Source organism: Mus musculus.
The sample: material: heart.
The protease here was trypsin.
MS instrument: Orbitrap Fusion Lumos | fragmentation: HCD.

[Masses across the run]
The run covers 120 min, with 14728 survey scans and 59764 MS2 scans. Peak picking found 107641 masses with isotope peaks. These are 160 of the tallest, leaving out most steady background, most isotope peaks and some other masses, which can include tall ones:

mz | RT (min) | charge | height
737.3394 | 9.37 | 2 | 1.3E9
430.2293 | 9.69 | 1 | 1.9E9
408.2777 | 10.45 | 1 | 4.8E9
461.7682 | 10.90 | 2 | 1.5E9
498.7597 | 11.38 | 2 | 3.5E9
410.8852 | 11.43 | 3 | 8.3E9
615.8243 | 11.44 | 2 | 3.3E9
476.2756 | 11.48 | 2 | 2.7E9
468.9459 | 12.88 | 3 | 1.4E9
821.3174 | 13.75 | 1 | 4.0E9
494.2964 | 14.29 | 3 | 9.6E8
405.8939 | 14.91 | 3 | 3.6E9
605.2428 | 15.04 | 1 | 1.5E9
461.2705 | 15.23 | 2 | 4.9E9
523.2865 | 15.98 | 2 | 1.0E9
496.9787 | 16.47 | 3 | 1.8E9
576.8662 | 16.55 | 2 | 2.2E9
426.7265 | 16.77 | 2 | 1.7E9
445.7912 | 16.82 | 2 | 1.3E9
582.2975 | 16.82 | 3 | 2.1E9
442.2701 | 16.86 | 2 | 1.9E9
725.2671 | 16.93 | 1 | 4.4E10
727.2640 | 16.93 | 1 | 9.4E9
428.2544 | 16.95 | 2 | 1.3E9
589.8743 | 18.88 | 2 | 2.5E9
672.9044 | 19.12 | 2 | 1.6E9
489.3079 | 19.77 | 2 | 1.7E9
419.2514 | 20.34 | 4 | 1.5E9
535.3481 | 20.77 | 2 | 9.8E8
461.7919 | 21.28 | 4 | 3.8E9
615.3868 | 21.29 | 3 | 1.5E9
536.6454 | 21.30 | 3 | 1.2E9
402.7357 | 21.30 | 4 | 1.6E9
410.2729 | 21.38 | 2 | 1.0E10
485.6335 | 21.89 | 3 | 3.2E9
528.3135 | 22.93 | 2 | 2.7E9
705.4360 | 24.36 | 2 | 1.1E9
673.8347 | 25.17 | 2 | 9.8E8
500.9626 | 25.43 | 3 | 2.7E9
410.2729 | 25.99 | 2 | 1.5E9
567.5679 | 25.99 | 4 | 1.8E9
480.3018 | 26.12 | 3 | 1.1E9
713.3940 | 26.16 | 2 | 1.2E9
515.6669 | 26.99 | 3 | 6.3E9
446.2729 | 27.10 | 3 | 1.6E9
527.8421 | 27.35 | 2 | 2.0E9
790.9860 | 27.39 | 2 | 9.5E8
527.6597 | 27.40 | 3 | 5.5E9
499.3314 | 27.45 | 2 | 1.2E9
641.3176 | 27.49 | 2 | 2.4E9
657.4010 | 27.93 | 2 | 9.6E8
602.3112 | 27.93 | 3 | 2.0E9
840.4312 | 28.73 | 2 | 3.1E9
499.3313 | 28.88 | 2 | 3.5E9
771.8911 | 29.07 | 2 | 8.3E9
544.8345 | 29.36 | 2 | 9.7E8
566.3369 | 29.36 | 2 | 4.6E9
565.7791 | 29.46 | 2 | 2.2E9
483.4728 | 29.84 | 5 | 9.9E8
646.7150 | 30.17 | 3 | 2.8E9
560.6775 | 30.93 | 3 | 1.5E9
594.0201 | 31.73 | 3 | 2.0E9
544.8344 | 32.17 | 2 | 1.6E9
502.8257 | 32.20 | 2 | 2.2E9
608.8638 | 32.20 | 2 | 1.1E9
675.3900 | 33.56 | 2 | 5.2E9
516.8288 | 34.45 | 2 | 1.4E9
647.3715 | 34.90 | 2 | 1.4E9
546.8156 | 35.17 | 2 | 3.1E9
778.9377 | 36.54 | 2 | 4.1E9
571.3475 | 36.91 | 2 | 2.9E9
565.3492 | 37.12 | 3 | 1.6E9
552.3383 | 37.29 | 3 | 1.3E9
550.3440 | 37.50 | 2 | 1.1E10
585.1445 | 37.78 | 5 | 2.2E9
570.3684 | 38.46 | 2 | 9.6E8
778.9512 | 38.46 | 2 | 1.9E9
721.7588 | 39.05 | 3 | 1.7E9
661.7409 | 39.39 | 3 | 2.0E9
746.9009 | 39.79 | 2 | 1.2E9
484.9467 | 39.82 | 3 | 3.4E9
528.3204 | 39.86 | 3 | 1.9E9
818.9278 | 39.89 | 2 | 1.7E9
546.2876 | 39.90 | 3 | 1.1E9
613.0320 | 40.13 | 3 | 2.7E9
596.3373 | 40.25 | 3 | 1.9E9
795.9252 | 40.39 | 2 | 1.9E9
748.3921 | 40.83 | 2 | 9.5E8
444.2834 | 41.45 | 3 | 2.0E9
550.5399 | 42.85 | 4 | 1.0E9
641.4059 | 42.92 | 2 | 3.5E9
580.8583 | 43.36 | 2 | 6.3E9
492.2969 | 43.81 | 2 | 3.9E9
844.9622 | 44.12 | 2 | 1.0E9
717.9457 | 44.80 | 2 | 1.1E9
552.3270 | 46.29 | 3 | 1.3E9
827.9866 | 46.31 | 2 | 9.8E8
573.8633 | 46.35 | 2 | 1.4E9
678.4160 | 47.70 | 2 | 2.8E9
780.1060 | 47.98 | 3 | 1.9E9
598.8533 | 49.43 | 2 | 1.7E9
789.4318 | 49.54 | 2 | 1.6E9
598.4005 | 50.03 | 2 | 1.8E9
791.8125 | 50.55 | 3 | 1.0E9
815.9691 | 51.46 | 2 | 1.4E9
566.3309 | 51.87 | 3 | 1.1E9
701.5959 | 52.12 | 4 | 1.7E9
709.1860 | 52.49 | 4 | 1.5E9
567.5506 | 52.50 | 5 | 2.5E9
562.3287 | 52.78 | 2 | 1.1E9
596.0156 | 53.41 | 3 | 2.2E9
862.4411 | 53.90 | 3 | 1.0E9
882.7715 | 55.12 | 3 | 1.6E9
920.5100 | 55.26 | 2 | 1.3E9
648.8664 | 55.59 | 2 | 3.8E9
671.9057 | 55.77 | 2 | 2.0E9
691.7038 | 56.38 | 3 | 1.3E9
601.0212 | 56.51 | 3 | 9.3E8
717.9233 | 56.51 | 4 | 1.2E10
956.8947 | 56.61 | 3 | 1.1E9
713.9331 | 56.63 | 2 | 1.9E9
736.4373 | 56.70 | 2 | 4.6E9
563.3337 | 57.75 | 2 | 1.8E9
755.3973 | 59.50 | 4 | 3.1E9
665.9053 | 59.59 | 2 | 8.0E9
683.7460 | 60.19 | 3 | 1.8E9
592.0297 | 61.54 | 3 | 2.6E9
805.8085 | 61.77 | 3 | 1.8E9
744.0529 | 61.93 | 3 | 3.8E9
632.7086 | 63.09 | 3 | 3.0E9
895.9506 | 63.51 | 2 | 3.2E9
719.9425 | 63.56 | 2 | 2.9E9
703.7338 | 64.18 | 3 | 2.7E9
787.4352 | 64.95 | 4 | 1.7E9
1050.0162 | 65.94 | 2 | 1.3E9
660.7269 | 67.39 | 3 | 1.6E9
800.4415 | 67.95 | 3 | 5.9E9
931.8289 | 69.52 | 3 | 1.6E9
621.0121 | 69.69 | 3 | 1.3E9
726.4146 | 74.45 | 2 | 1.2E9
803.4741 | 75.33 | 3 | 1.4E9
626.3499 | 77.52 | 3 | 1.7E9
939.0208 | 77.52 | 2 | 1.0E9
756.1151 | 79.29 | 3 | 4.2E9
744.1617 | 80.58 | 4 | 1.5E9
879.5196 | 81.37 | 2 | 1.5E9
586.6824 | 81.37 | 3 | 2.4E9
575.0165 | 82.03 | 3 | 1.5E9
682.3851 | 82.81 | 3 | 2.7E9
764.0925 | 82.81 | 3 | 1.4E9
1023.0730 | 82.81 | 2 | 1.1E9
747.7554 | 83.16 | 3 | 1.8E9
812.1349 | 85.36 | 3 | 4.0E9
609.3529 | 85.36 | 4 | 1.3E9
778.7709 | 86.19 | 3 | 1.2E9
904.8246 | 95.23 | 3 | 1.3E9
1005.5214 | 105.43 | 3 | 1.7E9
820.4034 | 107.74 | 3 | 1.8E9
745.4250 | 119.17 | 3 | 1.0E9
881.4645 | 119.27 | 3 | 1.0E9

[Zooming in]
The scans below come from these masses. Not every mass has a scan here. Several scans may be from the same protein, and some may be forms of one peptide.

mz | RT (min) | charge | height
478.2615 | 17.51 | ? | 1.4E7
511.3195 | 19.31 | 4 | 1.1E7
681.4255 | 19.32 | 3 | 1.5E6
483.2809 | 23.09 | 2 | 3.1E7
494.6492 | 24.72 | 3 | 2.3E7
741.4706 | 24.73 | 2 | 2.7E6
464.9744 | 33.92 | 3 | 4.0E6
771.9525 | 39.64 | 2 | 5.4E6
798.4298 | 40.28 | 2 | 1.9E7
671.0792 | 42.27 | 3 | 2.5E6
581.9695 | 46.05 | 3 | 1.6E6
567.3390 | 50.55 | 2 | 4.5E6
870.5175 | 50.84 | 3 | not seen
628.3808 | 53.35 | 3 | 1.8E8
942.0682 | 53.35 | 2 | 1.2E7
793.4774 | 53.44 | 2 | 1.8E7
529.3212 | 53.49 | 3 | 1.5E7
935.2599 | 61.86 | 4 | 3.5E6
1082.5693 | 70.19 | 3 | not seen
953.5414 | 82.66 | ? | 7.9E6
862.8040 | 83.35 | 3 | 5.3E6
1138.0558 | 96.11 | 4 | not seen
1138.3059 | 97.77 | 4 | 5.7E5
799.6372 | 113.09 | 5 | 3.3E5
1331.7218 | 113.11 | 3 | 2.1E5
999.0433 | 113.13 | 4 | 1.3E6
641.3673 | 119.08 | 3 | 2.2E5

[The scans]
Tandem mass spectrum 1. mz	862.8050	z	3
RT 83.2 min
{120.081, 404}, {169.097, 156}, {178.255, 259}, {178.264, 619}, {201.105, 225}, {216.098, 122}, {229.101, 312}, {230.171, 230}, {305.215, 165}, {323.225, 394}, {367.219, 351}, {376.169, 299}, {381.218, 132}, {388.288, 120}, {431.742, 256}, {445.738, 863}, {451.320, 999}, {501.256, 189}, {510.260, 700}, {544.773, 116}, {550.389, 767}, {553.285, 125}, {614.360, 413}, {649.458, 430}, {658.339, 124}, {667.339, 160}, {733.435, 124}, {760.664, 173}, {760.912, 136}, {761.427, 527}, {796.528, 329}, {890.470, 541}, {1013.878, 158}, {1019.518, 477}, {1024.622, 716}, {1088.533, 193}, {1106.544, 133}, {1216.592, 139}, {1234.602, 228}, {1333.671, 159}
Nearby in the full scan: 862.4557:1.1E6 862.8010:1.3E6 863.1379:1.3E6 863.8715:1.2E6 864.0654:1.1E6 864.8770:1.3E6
Rank 1: [+304.2071]-GH[+15.9949]VFEESQVAGTPMFVVK[+304.2071]
Assignment confidence: favoured, 70%
Other candidates: none found
Labelled peaks: 120.081 [Imm-F]; 201.105 [internal PM-CO]; 216.098 [internal SQ]; 229.101 [internal PM]; 305.215 [intact tag]; 376.169 [internal PMF]; 381.218 [b4^2+]; 445.738 [b5^2+]; 451.320 [y1]; 501.256 [b6-H2O^2+]; 510.260 [b6^2+]; 544.773 [b7-H2O^2+]; 550.389 [y2]; 614.360 [b3]; 649.458 [y3]; 658.339 [b9-H2O^2+]; 667.339 [b9^2+]; 733.435 [a4]; 761.427 [b4]; 796.528 [y4]; 890.470 [b5]; 1019.518 [b6]; 1024.622 [y6]; 1088.533 [b7-H2O]; 1106.544 [b7]; 1216.592 [b8-H2O]; 1234.602 [b8]; 1333.671 [b9]

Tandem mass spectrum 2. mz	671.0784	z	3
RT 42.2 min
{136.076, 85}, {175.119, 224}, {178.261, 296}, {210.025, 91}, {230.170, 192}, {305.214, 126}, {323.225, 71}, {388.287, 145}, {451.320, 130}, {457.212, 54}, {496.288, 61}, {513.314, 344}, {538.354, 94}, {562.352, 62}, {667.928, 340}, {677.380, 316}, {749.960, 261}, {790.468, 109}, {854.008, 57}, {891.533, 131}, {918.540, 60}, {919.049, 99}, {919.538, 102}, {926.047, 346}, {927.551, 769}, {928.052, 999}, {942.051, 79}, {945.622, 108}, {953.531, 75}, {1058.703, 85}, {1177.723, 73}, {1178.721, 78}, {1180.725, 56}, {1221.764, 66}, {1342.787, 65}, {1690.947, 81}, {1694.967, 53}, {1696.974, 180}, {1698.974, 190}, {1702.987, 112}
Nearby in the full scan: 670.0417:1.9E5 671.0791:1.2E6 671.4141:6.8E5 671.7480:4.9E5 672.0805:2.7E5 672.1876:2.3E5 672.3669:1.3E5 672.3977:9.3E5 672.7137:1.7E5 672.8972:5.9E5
Rank 1: K[+304.2071]EDLYLK[+304.2071]PIQR
Assignment confidence: favoured, 75%
Other candidates: [+304.2071]-KEDLYLK[+304.2071]PIQR - outside chance, 25%
Same sequence; the site is what is uncertain.
Labelled peaks (best match): 136.076 [Imm-Y]; 175.119 [y1]; 305.214 [intact tag]; 496.288 [y4-NH3]; 513.314 [y4]; 562.352 [b2]; 667.928 [y8^2+]; 677.380 [b3]; 749.960 [b7^2+]; 790.468 [b4]; 945.622 [y5]; 953.531 [b5]; 1058.703 [y6]; 1221.764 [y7]

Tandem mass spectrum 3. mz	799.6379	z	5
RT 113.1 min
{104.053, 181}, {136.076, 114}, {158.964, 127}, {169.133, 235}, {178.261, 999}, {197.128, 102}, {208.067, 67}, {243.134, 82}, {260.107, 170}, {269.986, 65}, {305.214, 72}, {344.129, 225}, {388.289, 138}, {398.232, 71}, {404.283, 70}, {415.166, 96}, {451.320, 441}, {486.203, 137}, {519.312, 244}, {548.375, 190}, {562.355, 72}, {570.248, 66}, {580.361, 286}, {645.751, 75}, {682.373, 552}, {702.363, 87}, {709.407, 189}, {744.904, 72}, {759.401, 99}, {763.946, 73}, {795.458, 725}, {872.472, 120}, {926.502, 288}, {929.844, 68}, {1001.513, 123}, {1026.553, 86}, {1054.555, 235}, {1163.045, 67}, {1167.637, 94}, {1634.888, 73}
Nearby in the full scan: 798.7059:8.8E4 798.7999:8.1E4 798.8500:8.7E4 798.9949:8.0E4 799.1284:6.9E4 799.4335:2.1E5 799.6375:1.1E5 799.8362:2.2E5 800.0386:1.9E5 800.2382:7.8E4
Rank 1: [+304.2071]-VDYIMQLPVPMDAALNK[+304.2071]EELLEYEEK[+304.2071] with an M+1 precursor
Assignment confidence: probable, 85%
Other candidates: none found
Labelled peaks: 104.053 [Imm-M]; 136.076 [Imm-Y]; 169.133 [internal PV-CO]; 197.128 [internal PV]; 243.134 [internal EL]; 260.107 [internal MQ]; 305.214 [intact tag]; 344.129 [internal PMD]; 404.283 [b1]; 415.166 [internal PMDA]; 451.320 [y1]; 486.203 [internal PMDAA]; 519.312 [b2]; 562.355 [y2-H2O]; 580.361 [y2]; 682.373 [b3]; 709.407 [y3]; 795.458 [b4]; 872.472 [y4]; 926.502 [b5]; 1001.513 [y5]; 1054.555 [b6]; 1167.637 [b7]

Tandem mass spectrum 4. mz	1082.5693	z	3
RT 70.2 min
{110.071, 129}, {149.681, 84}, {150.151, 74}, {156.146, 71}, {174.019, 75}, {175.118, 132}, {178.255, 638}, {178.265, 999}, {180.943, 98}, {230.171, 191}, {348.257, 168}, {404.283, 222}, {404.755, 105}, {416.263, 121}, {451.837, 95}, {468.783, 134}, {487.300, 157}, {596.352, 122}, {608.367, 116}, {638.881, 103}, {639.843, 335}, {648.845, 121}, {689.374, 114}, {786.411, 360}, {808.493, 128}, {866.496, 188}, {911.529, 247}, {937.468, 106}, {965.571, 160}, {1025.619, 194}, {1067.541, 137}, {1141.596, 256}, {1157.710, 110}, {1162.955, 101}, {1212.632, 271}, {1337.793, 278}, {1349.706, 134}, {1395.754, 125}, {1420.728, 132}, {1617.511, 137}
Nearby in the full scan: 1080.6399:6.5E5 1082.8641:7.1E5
Rank 1: [+304.2071]-GPHLVQSDGTVPFWAHAGNAIPSADQIR
Assignment confidence: probable, 90%
Other candidates: none found
Labelled peaks: 110.071 [Imm-H]; 175.118 [y1]; 404.755 [b5^2+]; 416.263 [y3]; 468.783 [b6^2+]; 596.352 [b3]; 639.843 [b10-H2O^2+]; 648.845 [b10^2+]; 689.374 [b11-H2O^2+]; 786.411 [y7]; 808.493 [b5]; 1067.541 [y10-NH3]; 1141.596 [y11]; 1212.632 [y12]; 1349.706 [y13]; 1395.754 [b11]; 1420.728 [y14]

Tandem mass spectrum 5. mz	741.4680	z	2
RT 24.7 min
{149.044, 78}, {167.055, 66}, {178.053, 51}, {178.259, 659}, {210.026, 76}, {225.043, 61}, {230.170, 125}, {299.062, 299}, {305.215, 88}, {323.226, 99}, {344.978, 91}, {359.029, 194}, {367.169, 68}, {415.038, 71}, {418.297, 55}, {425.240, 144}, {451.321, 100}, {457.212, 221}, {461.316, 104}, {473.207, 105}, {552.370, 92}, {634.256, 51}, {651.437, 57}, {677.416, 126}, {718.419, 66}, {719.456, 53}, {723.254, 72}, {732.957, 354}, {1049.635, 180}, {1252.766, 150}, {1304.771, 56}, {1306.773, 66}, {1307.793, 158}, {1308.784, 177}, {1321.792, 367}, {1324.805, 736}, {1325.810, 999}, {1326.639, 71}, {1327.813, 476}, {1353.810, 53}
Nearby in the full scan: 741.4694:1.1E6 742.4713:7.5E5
Rank 1: [+304.2071]-RQELVTK[+304.2071]
Assignment confidence: probable, 90%
Other candidates: none found
Labelled peaks: 305.215 [intact tag]; 451.321 [y1]; 461.316 [b1]; 552.370 [y2]; 651.437 [y3]; 718.419 [b3]; 732.957 [parent-NH3^2+]

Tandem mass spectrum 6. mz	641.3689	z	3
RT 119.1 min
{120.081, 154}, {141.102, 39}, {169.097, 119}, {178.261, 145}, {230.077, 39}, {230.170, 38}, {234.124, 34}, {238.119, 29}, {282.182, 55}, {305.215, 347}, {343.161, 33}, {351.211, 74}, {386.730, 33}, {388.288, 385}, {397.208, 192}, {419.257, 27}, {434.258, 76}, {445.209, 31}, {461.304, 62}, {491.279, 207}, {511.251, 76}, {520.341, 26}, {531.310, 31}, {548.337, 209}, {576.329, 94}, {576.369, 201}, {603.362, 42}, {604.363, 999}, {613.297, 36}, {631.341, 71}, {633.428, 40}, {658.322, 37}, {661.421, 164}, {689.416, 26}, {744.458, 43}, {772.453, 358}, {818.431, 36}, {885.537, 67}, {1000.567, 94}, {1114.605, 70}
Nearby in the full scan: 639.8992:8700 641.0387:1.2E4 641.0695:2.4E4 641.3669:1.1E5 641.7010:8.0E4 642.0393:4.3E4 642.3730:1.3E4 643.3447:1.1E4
Rank 1: [+304.2071]-EGIPALDNFLD[-18.0106]K[+304.2071]
Assignment confidence: probable, 90%
Other candidates: none found
Labelled peaks: 120.081 [Imm-F]; 141.102 [internal PA-CO]; 169.097 [internal PA]; 230.077 [internal DN]; 282.182 [internal IPA]; 305.215 [intact tag]; 343.161 [internal LDN]; 397.208 [internal PALD]; 434.258 [b1]; 491.279 [b2]; 511.251 [internal PALDN]; 531.310 [y2-NH3]; 548.337 [y2]; 576.369 [a3]; 604.363 [b3]; 658.322 [internal PALDNF]; 661.421 [y3]; 744.458 [a5]; 772.453 [b5]; 885.537 [b6]; 1000.567 [b7]; 1114.605 [b8]

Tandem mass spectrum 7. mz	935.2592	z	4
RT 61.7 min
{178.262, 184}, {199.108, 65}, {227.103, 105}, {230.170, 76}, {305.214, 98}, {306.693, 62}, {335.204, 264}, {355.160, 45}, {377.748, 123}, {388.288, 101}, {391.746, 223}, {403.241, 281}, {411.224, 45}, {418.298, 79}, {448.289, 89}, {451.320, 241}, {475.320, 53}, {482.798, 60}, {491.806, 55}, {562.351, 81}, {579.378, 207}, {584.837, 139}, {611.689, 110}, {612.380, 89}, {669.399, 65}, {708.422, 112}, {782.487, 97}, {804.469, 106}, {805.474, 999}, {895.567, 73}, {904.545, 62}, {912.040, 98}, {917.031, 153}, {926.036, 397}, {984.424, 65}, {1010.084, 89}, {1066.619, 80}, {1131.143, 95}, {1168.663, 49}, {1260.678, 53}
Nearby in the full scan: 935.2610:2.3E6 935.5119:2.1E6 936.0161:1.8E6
Rank 1: [+304.2071]-LGHGLLSGEYSK[+304.2071]PALESGDGEQVPEQK[+304.2071]
Assignment confidence: secure, 99%
Other candidates: none found
Labelled peaks: 199.108 [internal PE-CO]; 227.103 [internal PE]; 305.214 [intact tag]; 306.693 [b3^2+]; 335.204 [b4^2+]; 355.160 [internal PEQ]; 391.746 [b5^2+]; 403.241 [y4^2+]; 411.224 [internal PALE]; 418.298 [b1]; 448.289 [b6^2+]; 451.320 [y1]; 475.320 [b2]; 482.798 [b7-H2O^2+]; 491.806 [b7^2+]; 562.351 [y2-NH3]; 579.378 [y2]; 584.837 [b9^2+]; 612.380 [b3]; 669.399 [b4]; 708.422 [y3]; 782.487 [b5]; 805.474 [y4]; 895.567 [b6]; 904.545 [y5]; 917.031 [b12-H2O^2+]; 926.036 [b12^2+]; 1010.084 [b14^2+]; 1066.619 [b15^2+]; 1131.143 [b16^2+]; 1168.663 [b9]; 1260.678 [b19^2+]

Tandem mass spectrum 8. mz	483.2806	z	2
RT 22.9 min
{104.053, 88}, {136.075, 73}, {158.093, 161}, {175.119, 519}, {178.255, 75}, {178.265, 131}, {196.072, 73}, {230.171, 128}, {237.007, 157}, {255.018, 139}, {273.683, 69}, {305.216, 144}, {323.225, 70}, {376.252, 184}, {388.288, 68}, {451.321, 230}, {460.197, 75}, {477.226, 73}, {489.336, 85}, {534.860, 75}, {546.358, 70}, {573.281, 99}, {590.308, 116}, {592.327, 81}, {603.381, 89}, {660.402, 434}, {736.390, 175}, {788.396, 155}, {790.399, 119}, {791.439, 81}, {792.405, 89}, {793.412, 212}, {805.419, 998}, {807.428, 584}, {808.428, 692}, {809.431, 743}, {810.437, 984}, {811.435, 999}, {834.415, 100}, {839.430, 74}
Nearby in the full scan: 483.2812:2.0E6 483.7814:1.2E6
Rank 1: [+304.2071]-ALGGGMR
Assignment confidence: secure, 99%
Other candidates: none found
Labelled peaks: 104.053 [Imm-M]; 158.093 [y1-NH3]; 175.119 [y1]; 305.216 [intact tag]; 376.252 [b1]; 460.197 [y5-NH3]; 477.226 [y5]; 489.336 [b2]; 546.358 [b3]; 573.281 [y6-NH3]; 590.308 [y6]; 603.381 [b4]; 660.402 [b5]; 791.439 [b6]

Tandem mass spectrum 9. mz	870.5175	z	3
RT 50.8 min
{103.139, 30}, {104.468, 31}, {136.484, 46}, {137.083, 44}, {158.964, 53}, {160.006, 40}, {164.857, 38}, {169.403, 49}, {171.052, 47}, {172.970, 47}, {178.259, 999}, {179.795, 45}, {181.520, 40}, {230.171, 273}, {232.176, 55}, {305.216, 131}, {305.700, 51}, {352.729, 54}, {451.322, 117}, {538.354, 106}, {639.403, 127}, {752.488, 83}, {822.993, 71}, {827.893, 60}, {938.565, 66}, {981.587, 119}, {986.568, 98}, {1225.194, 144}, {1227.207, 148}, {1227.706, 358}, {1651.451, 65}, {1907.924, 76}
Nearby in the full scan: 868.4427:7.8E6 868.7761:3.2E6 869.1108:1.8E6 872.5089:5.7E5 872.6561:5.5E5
Rank 1: [+304.2071]-EK[+304.2071]DEEK[+304.2071]WLTSK[+304.2071]
Assignment confidence: secure, 98%
Other candidates: none found
Labelled peaks: 305.216 [intact tag]; 451.322 [y1]; 538.354 [y2]; 639.403 [y3]; 752.488 [y4]; 938.565 [y5]; 981.587 [b3]

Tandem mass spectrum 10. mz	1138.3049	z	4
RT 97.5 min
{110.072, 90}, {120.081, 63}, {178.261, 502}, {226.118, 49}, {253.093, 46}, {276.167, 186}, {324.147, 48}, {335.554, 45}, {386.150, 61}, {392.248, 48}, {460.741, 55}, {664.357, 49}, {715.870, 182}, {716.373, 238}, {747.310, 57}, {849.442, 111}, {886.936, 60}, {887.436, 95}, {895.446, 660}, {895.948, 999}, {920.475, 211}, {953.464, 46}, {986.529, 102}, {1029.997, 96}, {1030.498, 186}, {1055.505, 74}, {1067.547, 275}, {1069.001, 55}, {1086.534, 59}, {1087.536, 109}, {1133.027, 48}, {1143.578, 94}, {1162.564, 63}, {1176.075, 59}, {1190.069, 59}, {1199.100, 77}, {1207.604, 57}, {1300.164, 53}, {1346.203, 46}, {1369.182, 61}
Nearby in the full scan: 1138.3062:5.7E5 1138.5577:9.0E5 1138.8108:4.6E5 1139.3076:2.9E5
Rank 1: [+304.2071]-SNTGGQAFPQC[+57.0215]VFDHWQILPGDPFDNSSRPSQVVAETR with an M+1 precursor
Assignment confidence: uncertain, 45%
Other candidates: [+304.2071]-SNTGGQAFPQC[+57.0215]VFDHWQILPGDPFDN[+0.9840]SSRPSQVVAETR - outside chance, 15%; [+304.2071]-SNTGGQAFPQC[+57.0215]VFDHWQ[+0.9840]ILPGDPFDNSSRPSQVVAETR - outside chance, 10%
Labelled peaks (best match): 110.072 [Imm-H]; 120.081 [Imm-F]; 226.118 [internal PQ]; 253.093 [internal DH]; 276.167 [y2]; 324.147 [internal HW]; 386.150 [internal PQC[+57.0215]]; 392.248 [b1]; 664.357 [b4]; 715.870 [y13^2+]; 716.373 [y13^2+ iso1]; 747.310 [internal PQC[+57.0215]VFD]; 849.442 [b6]; 886.936 [y16-NH3^2+]; 887.436 [y16-NH3^2+ iso1]; 895.446 [y16^2+]; 895.948 [y16^2+ iso1]; 920.475 [b7]; 986.529 [y9]; 1029.997 [y19^2+]; 1030.498 [y19^2+ iso1]; 1067.547 [b8]; 1069.001 [b16^2+]; 1086.534 [y20^2+]; 1133.027 [b17^2+]; 1300.164 [y23^2+]

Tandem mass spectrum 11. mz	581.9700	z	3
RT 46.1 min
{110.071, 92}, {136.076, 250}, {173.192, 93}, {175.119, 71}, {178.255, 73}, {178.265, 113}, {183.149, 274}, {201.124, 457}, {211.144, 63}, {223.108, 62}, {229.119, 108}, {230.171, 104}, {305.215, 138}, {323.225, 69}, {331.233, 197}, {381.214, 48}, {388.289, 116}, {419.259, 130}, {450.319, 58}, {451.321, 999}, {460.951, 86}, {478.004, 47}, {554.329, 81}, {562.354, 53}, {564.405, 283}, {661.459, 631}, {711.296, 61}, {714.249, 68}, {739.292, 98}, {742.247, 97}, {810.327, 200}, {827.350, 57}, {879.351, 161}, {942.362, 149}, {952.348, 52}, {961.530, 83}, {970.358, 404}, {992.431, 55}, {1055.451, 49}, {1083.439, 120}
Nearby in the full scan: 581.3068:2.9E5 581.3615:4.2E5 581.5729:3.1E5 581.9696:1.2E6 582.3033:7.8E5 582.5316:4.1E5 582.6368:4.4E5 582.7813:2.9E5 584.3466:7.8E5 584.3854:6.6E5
Rank 1: DLEEDHAC[+57.0215]IPIK[+304.2071]
Assignment confidence: secure, 99%
Other candidates: none found
Labelled peaks: 110.071 [Imm-H]; 183.149 [internal IP-CO]; 201.124 [a2]; 211.144 [internal IP]; 229.119 [b2]; 305.215 [intact tag]; 331.233 [y3^2+]; 451.321 [y1]; 564.405 [y2]; 661.459 [y3]; 711.296 [a6]; 739.292 [b6]; 810.327 [b7]; 942.362 [a8]; 952.348 [b8-H2O]; 970.358 [b8]; 1055.451 [a9]; 1083.439 [b9]

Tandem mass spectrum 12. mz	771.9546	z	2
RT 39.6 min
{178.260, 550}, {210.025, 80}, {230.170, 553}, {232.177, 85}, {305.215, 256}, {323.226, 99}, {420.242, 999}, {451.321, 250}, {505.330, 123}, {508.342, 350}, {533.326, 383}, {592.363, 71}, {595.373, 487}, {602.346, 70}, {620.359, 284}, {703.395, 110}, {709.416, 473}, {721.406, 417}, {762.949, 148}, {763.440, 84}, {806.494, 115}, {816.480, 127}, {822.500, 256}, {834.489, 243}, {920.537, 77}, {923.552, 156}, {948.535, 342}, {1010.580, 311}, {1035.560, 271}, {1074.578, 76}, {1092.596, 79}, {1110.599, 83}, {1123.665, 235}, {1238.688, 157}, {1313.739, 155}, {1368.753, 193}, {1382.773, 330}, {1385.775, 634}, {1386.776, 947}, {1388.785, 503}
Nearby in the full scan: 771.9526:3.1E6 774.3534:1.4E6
Rank 1: [+304.2071]-DISTLNSGK[+304.2071]
Assignment confidence: secure, 99%
Other candidates: none found
Labelled peaks: 305.215 [intact tag]; 420.242 [b1]; 451.321 [y1]; 505.330 [a2]; 508.342 [y2]; 533.326 [b2]; 592.363 [a3]; 595.373 [y3]; 602.346 [b3-H2O]; 620.359 [b3]; 703.395 [b4-H2O]; 709.416 [y4]; 721.406 [b4]; 762.949 [parent-H2O^2+]; 763.440 [parent-NH3^2+]; 806.494 [a5]; 816.480 [b5-H2O]; 822.500 [y5]; 834.489 [b5]; 920.537 [a6]; 923.552 [y6]; 948.535 [b6]; 1010.580 [y7]; 1035.560 [b7]; 1074.578 [b8-H2O]; 1092.596 [b8]; 1123.665 [y8]

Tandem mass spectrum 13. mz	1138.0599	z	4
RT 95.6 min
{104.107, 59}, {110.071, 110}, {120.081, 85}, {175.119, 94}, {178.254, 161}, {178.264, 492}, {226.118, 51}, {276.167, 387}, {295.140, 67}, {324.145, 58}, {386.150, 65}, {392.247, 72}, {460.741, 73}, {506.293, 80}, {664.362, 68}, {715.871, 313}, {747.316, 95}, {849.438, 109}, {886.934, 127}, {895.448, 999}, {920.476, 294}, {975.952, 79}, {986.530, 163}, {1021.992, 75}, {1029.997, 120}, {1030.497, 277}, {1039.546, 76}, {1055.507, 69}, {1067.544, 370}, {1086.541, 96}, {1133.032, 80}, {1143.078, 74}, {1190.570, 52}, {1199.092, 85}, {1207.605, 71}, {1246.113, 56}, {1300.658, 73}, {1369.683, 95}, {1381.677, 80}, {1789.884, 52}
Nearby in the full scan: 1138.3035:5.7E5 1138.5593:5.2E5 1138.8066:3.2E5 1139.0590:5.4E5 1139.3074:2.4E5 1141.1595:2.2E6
Rank 1: [+304.2071]-SNTGGQAFPQC[+57.0215]VFDHWQILPGDPFDNSSRPSQVVAETR
Assignment confidence: probable, 90%
Other candidates: none found
Labelled peaks: 110.071 [Imm-H]; 120.081 [Imm-F]; 175.119 [y1]; 226.118 [internal PQ]; 276.167 [y2]; 324.145 [internal HW]; 386.150 [internal PQC[+57.0215]]; 392.247 [b1]; 506.293 [b2]; 664.362 [b4]; 715.871 [y13^2+]; 747.316 [internal PQC[+57.0215]VFD]; 849.438 [b6]; 886.934 [y16-NH3^2+]; 895.448 [y16^2+]; 920.476 [b7]; 975.952 [b15^2+]; 986.530 [y9]; 1029.997 [y19^2+]; 1030.497 [y19^2+ iso1]; 1039.546 [a8]; 1067.544 [b8]; 1086.541 [y20^2+]; 1133.032 [b17^2+]; 1143.078 [y21^2+]; 1246.113 [b19^2+]; 1789.884 [y16]

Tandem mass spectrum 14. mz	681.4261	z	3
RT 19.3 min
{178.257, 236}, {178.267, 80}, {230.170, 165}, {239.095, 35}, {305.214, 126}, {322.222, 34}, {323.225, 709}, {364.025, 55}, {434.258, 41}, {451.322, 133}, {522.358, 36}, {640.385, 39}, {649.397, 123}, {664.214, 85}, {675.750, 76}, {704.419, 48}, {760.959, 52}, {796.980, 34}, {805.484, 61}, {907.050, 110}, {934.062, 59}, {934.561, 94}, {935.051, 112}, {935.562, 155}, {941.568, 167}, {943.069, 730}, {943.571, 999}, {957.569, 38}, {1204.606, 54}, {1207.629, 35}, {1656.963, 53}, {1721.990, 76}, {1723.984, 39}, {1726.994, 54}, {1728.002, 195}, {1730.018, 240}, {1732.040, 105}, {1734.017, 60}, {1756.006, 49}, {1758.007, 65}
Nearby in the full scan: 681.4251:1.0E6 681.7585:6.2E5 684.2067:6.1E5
Rank 1: [+304.2071]-EK[+304.2071]RQEQIAK[+304.2071]
Assignment confidence: probable, 90%
Other candidates: none found
Labelled peaks: 305.214 [intact tag]; 434.258 [b1]; 451.322 [y1]; 522.358 [y2]; 640.385 [b5^2+]; 675.750 [parent-NH3^3+]; 704.419 [b6^2+]; 760.959 [b7^2+]

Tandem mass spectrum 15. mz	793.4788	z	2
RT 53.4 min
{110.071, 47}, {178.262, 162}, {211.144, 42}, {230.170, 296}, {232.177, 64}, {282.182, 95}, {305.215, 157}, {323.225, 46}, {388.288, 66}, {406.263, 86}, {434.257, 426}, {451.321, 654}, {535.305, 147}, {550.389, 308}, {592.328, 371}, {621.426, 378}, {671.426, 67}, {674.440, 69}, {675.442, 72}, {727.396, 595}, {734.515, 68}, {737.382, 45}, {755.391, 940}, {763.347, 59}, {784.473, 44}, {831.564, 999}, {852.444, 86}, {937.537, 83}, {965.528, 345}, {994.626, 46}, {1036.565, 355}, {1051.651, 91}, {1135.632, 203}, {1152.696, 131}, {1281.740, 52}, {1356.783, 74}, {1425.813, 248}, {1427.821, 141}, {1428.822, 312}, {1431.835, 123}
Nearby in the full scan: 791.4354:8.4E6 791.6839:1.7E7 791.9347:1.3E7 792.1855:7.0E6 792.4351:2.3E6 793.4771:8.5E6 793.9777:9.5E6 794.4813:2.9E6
Rank 1: [+304.2071]-ETGYPLAVK[+304.2071]
Assignment confidence: secure, 99%
Other candidates: none found
Labelled peaks: 211.144 [internal PL]; 282.182 [internal PLA]; 305.215 [intact tag]; 406.263 [a1]; 434.257 [b1]; 451.321 [y1]; 535.305 [b2]; 550.389 [y2]; 592.328 [b3]; 621.426 [y3]; 727.396 [a4]; 734.515 [y4]; 737.382 [b4-H2O]; 755.391 [b4]; 784.473 [parent-H2O^2+]; 831.564 [y5]; 852.444 [b5]; 937.537 [a6]; 965.528 [b6]; 994.626 [y6]; 1036.565 [b7]; 1051.651 [y7]; 1135.632 [b8]; 1152.696 [y8]

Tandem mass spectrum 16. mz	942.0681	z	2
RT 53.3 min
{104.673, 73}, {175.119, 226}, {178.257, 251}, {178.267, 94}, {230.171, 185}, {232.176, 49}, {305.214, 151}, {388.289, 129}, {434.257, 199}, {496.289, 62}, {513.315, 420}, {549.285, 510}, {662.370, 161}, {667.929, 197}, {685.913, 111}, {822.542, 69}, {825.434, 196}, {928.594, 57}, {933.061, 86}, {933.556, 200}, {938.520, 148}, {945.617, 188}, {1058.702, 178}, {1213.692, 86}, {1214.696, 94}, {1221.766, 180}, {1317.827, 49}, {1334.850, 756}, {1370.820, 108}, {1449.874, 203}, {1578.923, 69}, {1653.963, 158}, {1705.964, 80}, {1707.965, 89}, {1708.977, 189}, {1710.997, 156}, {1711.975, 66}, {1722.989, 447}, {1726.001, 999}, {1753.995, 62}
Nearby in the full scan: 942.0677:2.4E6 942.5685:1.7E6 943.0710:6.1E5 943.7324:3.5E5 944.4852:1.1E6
Rank 1: [+304.2071]-EDLYLK[+304.2071]PIQR
Assignment confidence: secure, 99%
Other candidates: none found
Labelled peaks: 175.119 [y1]; 305.214 [intact tag]; 434.257 [b1]; 496.289 [y4-NH3]; 513.315 [y4]; 549.285 [b2]; 662.370 [b3]; 667.929 [y8^2+]; 685.913 [b6^2+]; 822.542 [internal LYLK[+304.2071]]; 825.434 [b4]; 928.594 [y5-NH3]; 933.061 [parent-H2O^2+]; 933.556 [parent-NH3^2+]; 938.520 [b5]; 945.617 [y5]; 1058.702 [y6]; 1221.766 [y7]; 1317.827 [y8-NH3]; 1334.850 [y8]; 1370.820 [b6]; 1449.874 [y9]

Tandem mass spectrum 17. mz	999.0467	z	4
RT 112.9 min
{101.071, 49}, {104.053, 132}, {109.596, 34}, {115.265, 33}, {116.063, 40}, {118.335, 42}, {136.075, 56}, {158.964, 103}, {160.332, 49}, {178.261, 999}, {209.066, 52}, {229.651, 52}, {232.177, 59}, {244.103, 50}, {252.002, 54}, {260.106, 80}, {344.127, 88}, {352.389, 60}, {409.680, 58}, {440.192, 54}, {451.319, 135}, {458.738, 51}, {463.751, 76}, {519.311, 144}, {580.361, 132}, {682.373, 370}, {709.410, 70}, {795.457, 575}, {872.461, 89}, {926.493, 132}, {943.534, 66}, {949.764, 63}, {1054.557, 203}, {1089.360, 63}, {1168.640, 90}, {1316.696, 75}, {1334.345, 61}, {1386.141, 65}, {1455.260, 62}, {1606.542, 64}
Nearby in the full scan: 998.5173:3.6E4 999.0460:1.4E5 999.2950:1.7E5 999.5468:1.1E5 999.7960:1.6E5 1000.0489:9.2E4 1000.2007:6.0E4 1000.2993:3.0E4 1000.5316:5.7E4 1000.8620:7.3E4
Rank 1: [+304.2071]-VDYIMQLPVPMDAALNK[+304.2071]EELLEYEEK[+304.2071]
Assignment confidence: probable, 90%
Other candidates: none found
Labelled peaks: 101.071 [Imm-Q]; 104.053 [Imm-M]; 136.075 [Imm-Y]; 260.106 [internal MQ]; 344.127 [internal PMD]; 451.319 [y1]; 519.311 [b2]; 580.361 [y2]; 682.373 [b3]; 709.410 [y3]; 795.457 [b4]; 872.461 [y4]; 926.493 [b5]; 1054.557 [b6]

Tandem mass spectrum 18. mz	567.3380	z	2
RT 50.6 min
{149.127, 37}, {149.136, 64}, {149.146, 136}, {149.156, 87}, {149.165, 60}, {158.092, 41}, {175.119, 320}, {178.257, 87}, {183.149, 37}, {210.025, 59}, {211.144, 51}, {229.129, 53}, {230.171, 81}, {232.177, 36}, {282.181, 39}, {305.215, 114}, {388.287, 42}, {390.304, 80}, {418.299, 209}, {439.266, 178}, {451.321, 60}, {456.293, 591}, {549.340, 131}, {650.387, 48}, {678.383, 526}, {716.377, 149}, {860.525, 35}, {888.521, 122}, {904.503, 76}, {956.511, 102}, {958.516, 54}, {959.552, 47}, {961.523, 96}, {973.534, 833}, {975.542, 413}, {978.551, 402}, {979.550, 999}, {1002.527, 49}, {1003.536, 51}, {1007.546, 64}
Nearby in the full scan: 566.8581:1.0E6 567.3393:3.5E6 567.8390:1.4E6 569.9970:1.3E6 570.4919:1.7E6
Rank 1: [+304.2071]-IMEPLAR
Assignment confidence: secure, 98%
Other candidates: none found
Labelled peaks: 158.092 [y1-NH3]; 175.119 [y1]; 229.129 [y2-NH3]; 282.181 [internal PLA]; 305.215 [intact tag]; 390.304 [a1]; 418.299 [b1]; 439.266 [y4-NH3]; 456.293 [y4]; 549.340 [b2]; 650.387 [a3]; 678.383 [b3]; 716.377 [y6]; 860.525 [a5]; 888.521 [b5]; 959.552 [b6]

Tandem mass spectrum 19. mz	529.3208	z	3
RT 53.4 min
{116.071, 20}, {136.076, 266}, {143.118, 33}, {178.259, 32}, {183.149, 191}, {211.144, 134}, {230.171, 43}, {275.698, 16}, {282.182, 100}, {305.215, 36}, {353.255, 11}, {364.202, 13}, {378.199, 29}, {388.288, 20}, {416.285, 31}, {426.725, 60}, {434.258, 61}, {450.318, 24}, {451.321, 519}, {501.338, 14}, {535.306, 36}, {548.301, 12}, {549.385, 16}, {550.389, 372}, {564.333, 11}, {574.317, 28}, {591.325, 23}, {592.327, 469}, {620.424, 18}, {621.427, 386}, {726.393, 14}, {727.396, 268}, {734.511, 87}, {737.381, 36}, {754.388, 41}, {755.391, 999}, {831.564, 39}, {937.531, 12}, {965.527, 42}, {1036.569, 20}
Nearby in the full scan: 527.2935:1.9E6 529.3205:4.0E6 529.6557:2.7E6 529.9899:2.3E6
Same neutral mass as scan 15, in a different charge state and at about the same time. The peaks in common include that scan's b4, b6, b7, y1, y2, y3, y4 and y5.
Rank 1: [+304.2071]-ETGYPLAVK[+304.2071]
Assignment confidence: secure, 99%
Other candidates: none found
Labelled peaks: 136.076 [Imm-Y]; 183.149 [internal PL-CO]; 211.144 [internal PL]; 275.698 [y2^2+]; 282.182 [internal PLA]; 305.215 [intact tag]; 416.285 [y5^2+]; 434.258 [b1]; 451.321 [y1]; 535.306 [b2]; 550.389 [y2]; 564.333 [a3]; 574.317 [b3-H2O]; 592.327 [b3]; 621.427 [y3]; 727.396 [a4]; 734.511 [y4]; 737.381 [b4-H2O]; 755.391 [b4]; 831.564 [y5]; 937.531 [a6]; 965.527 [b6]; 1036.569 [b7]

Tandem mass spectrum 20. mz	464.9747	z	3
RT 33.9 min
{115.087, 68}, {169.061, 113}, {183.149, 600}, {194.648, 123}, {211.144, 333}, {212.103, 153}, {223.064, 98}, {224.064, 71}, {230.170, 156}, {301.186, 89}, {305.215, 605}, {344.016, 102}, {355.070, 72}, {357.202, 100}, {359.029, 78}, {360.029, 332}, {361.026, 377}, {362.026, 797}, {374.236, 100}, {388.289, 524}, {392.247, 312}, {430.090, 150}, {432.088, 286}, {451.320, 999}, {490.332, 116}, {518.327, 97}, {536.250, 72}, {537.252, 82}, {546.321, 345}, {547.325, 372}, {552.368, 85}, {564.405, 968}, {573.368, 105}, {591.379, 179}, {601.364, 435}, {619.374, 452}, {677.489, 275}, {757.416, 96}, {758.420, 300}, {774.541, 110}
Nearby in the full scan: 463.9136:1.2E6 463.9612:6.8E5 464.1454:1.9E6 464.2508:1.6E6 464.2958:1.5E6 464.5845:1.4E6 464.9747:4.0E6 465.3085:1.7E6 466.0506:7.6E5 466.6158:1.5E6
Rank 1: EGK[+304.2071]PLLK[+304.2071]
Assignment confidence: secure, 98%
Other candidates: none found
Labelled peaks: 169.061 [b2-H2O]; 301.186 [b3-H2O^2+]; 305.215 [intact tag]; 451.320 [y1]; 564.405 [y2]; 591.379 [a3]; 601.364 [b3-H2O]; 619.374 [b3]; 677.489 [y3]; 774.541 [y4]

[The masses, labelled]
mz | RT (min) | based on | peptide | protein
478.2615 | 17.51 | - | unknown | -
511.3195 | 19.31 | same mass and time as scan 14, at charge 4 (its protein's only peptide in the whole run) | [+304.2071]-EK[+304.2071]RQEQIAK[+304.2071] | Rps6 (rests on one peptide)
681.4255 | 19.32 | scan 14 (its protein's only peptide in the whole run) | [+304.2071]-EK[+304.2071]RQEQIAK[+304.2071] | Rps6 (rests on one peptide)
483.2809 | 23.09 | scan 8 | [+304.2071]-ALGGGMR | Tha1
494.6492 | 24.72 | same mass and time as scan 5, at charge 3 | [+304.2071]-RQELVTK[+304.2071] | Rpn1
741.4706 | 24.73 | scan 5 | [+304.2071]-RQELVTK[+304.2071] | Rpn1
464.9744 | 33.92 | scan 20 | EGK[+304.2071]PLLK[+304.2071] | Eef2
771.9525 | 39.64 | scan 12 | [+304.2071]-DISTLNSGK[+304.2071] | Rpn1
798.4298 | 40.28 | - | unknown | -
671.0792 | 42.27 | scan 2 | K[+304.2071]EDLYLK[+304.2071]PIQR (site uncertain) | Eef2
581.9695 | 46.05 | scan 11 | DLEEDHAC[+57.0215]IPIK[+304.2071] | Eef2
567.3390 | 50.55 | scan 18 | [+304.2071]-IMEPLAR | Cebpzos
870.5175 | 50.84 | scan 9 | [+304.2071]-EK[+304.2071]DEEK[+304.2071]WLTSK[+304.2071] | Cebpzos
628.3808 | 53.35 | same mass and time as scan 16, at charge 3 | [+304.2071]-EDLYLK[+304.2071]PIQR | Eef2
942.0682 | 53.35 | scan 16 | [+304.2071]-EDLYLK[+304.2071]PIQR | Eef2
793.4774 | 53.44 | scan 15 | [+304.2071]-ETGYPLAVK[+304.2071] | Usp5
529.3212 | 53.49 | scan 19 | [+304.2071]-ETGYPLAVK[+304.2071] | Usp5
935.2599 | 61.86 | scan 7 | [+304.2071]-LGHGLLSGEYSK[+304.2071]PALESGDGEQVPEQK[+304.2071] | Usp5
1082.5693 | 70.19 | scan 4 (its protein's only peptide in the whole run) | [+304.2071]-GPHLVQSDGTVPFWAHAGNAIPSADQIR | Lman1 (rests on one peptide)
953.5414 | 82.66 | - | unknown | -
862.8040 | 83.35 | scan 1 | [+304.2071]-GH[+15.9949]VFEESQVAGTPMFVVK[+304.2071] (uncertain) | Eef2, if the peptide is right
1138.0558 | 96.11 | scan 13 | [+304.2071]-SNTGGQAFPQC[+57.0215]VFDHWQILPGDPFDNSSRPSQVVAETR | Eef2
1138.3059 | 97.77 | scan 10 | [+304.2071]-SNTGGQAFPQC[+57.0215]VFDHWQILPGDPFDNSSRPSQVVAETR with an M+1 precursor (only a guess) | Eef2, if the peptide is right
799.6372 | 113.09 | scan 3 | [+304.2071]-VDYIMQLPVPMDAALNK[+304.2071]EELLEYEEK[+304.2071] with an M+1 precursor | Usp5
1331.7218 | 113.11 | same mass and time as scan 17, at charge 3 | [+304.2071]-VDYIMQLPVPMDAALNK[+304.2071]EELLEYEEK[+304.2071] | Usp5
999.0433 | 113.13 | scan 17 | [+304.2071]-VDYIMQLPVPMDAALNK[+304.2071]EELLEYEEK[+304.2071] | Usp5
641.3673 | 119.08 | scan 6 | [+304.2071]-EGIPALDNFLD[-18.0106]K[+304.2071] | Eef2

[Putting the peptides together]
- Scans 2, 6, 11, 13, 16 and 20: 6 peptides of Elongation factor 2 (Eef2, P58252). These scans cover residues 331-337, 439-449, 560-571, 802-839 and 846-857 of its 858 residues. Scans 1 and 10 may belong here too.
- Scans 3, 7, 15, 17 and 19: 3 peptides of Ubiquitin carboxyl-terminal hydrolase 5 (Usp5, P56399). These scans cover residues 239-247, 380-406 and 483-508 of its 858 residues.
- Scans 5 and 12: 2 peptides of Dolichyl-diphosphooligosaccharide--protein glycosyltransferase subunit 1 (Rpn1, Q91YQ5). These scans cover residues 509-517 and 594-600 of its 608 residues.
- Scans 9 and 18: 2 peptides of Protein CEBPZOS (Cebpzos, Q8BTE5). These scans cover residues 4-10 and 69-79 of its 80 residues.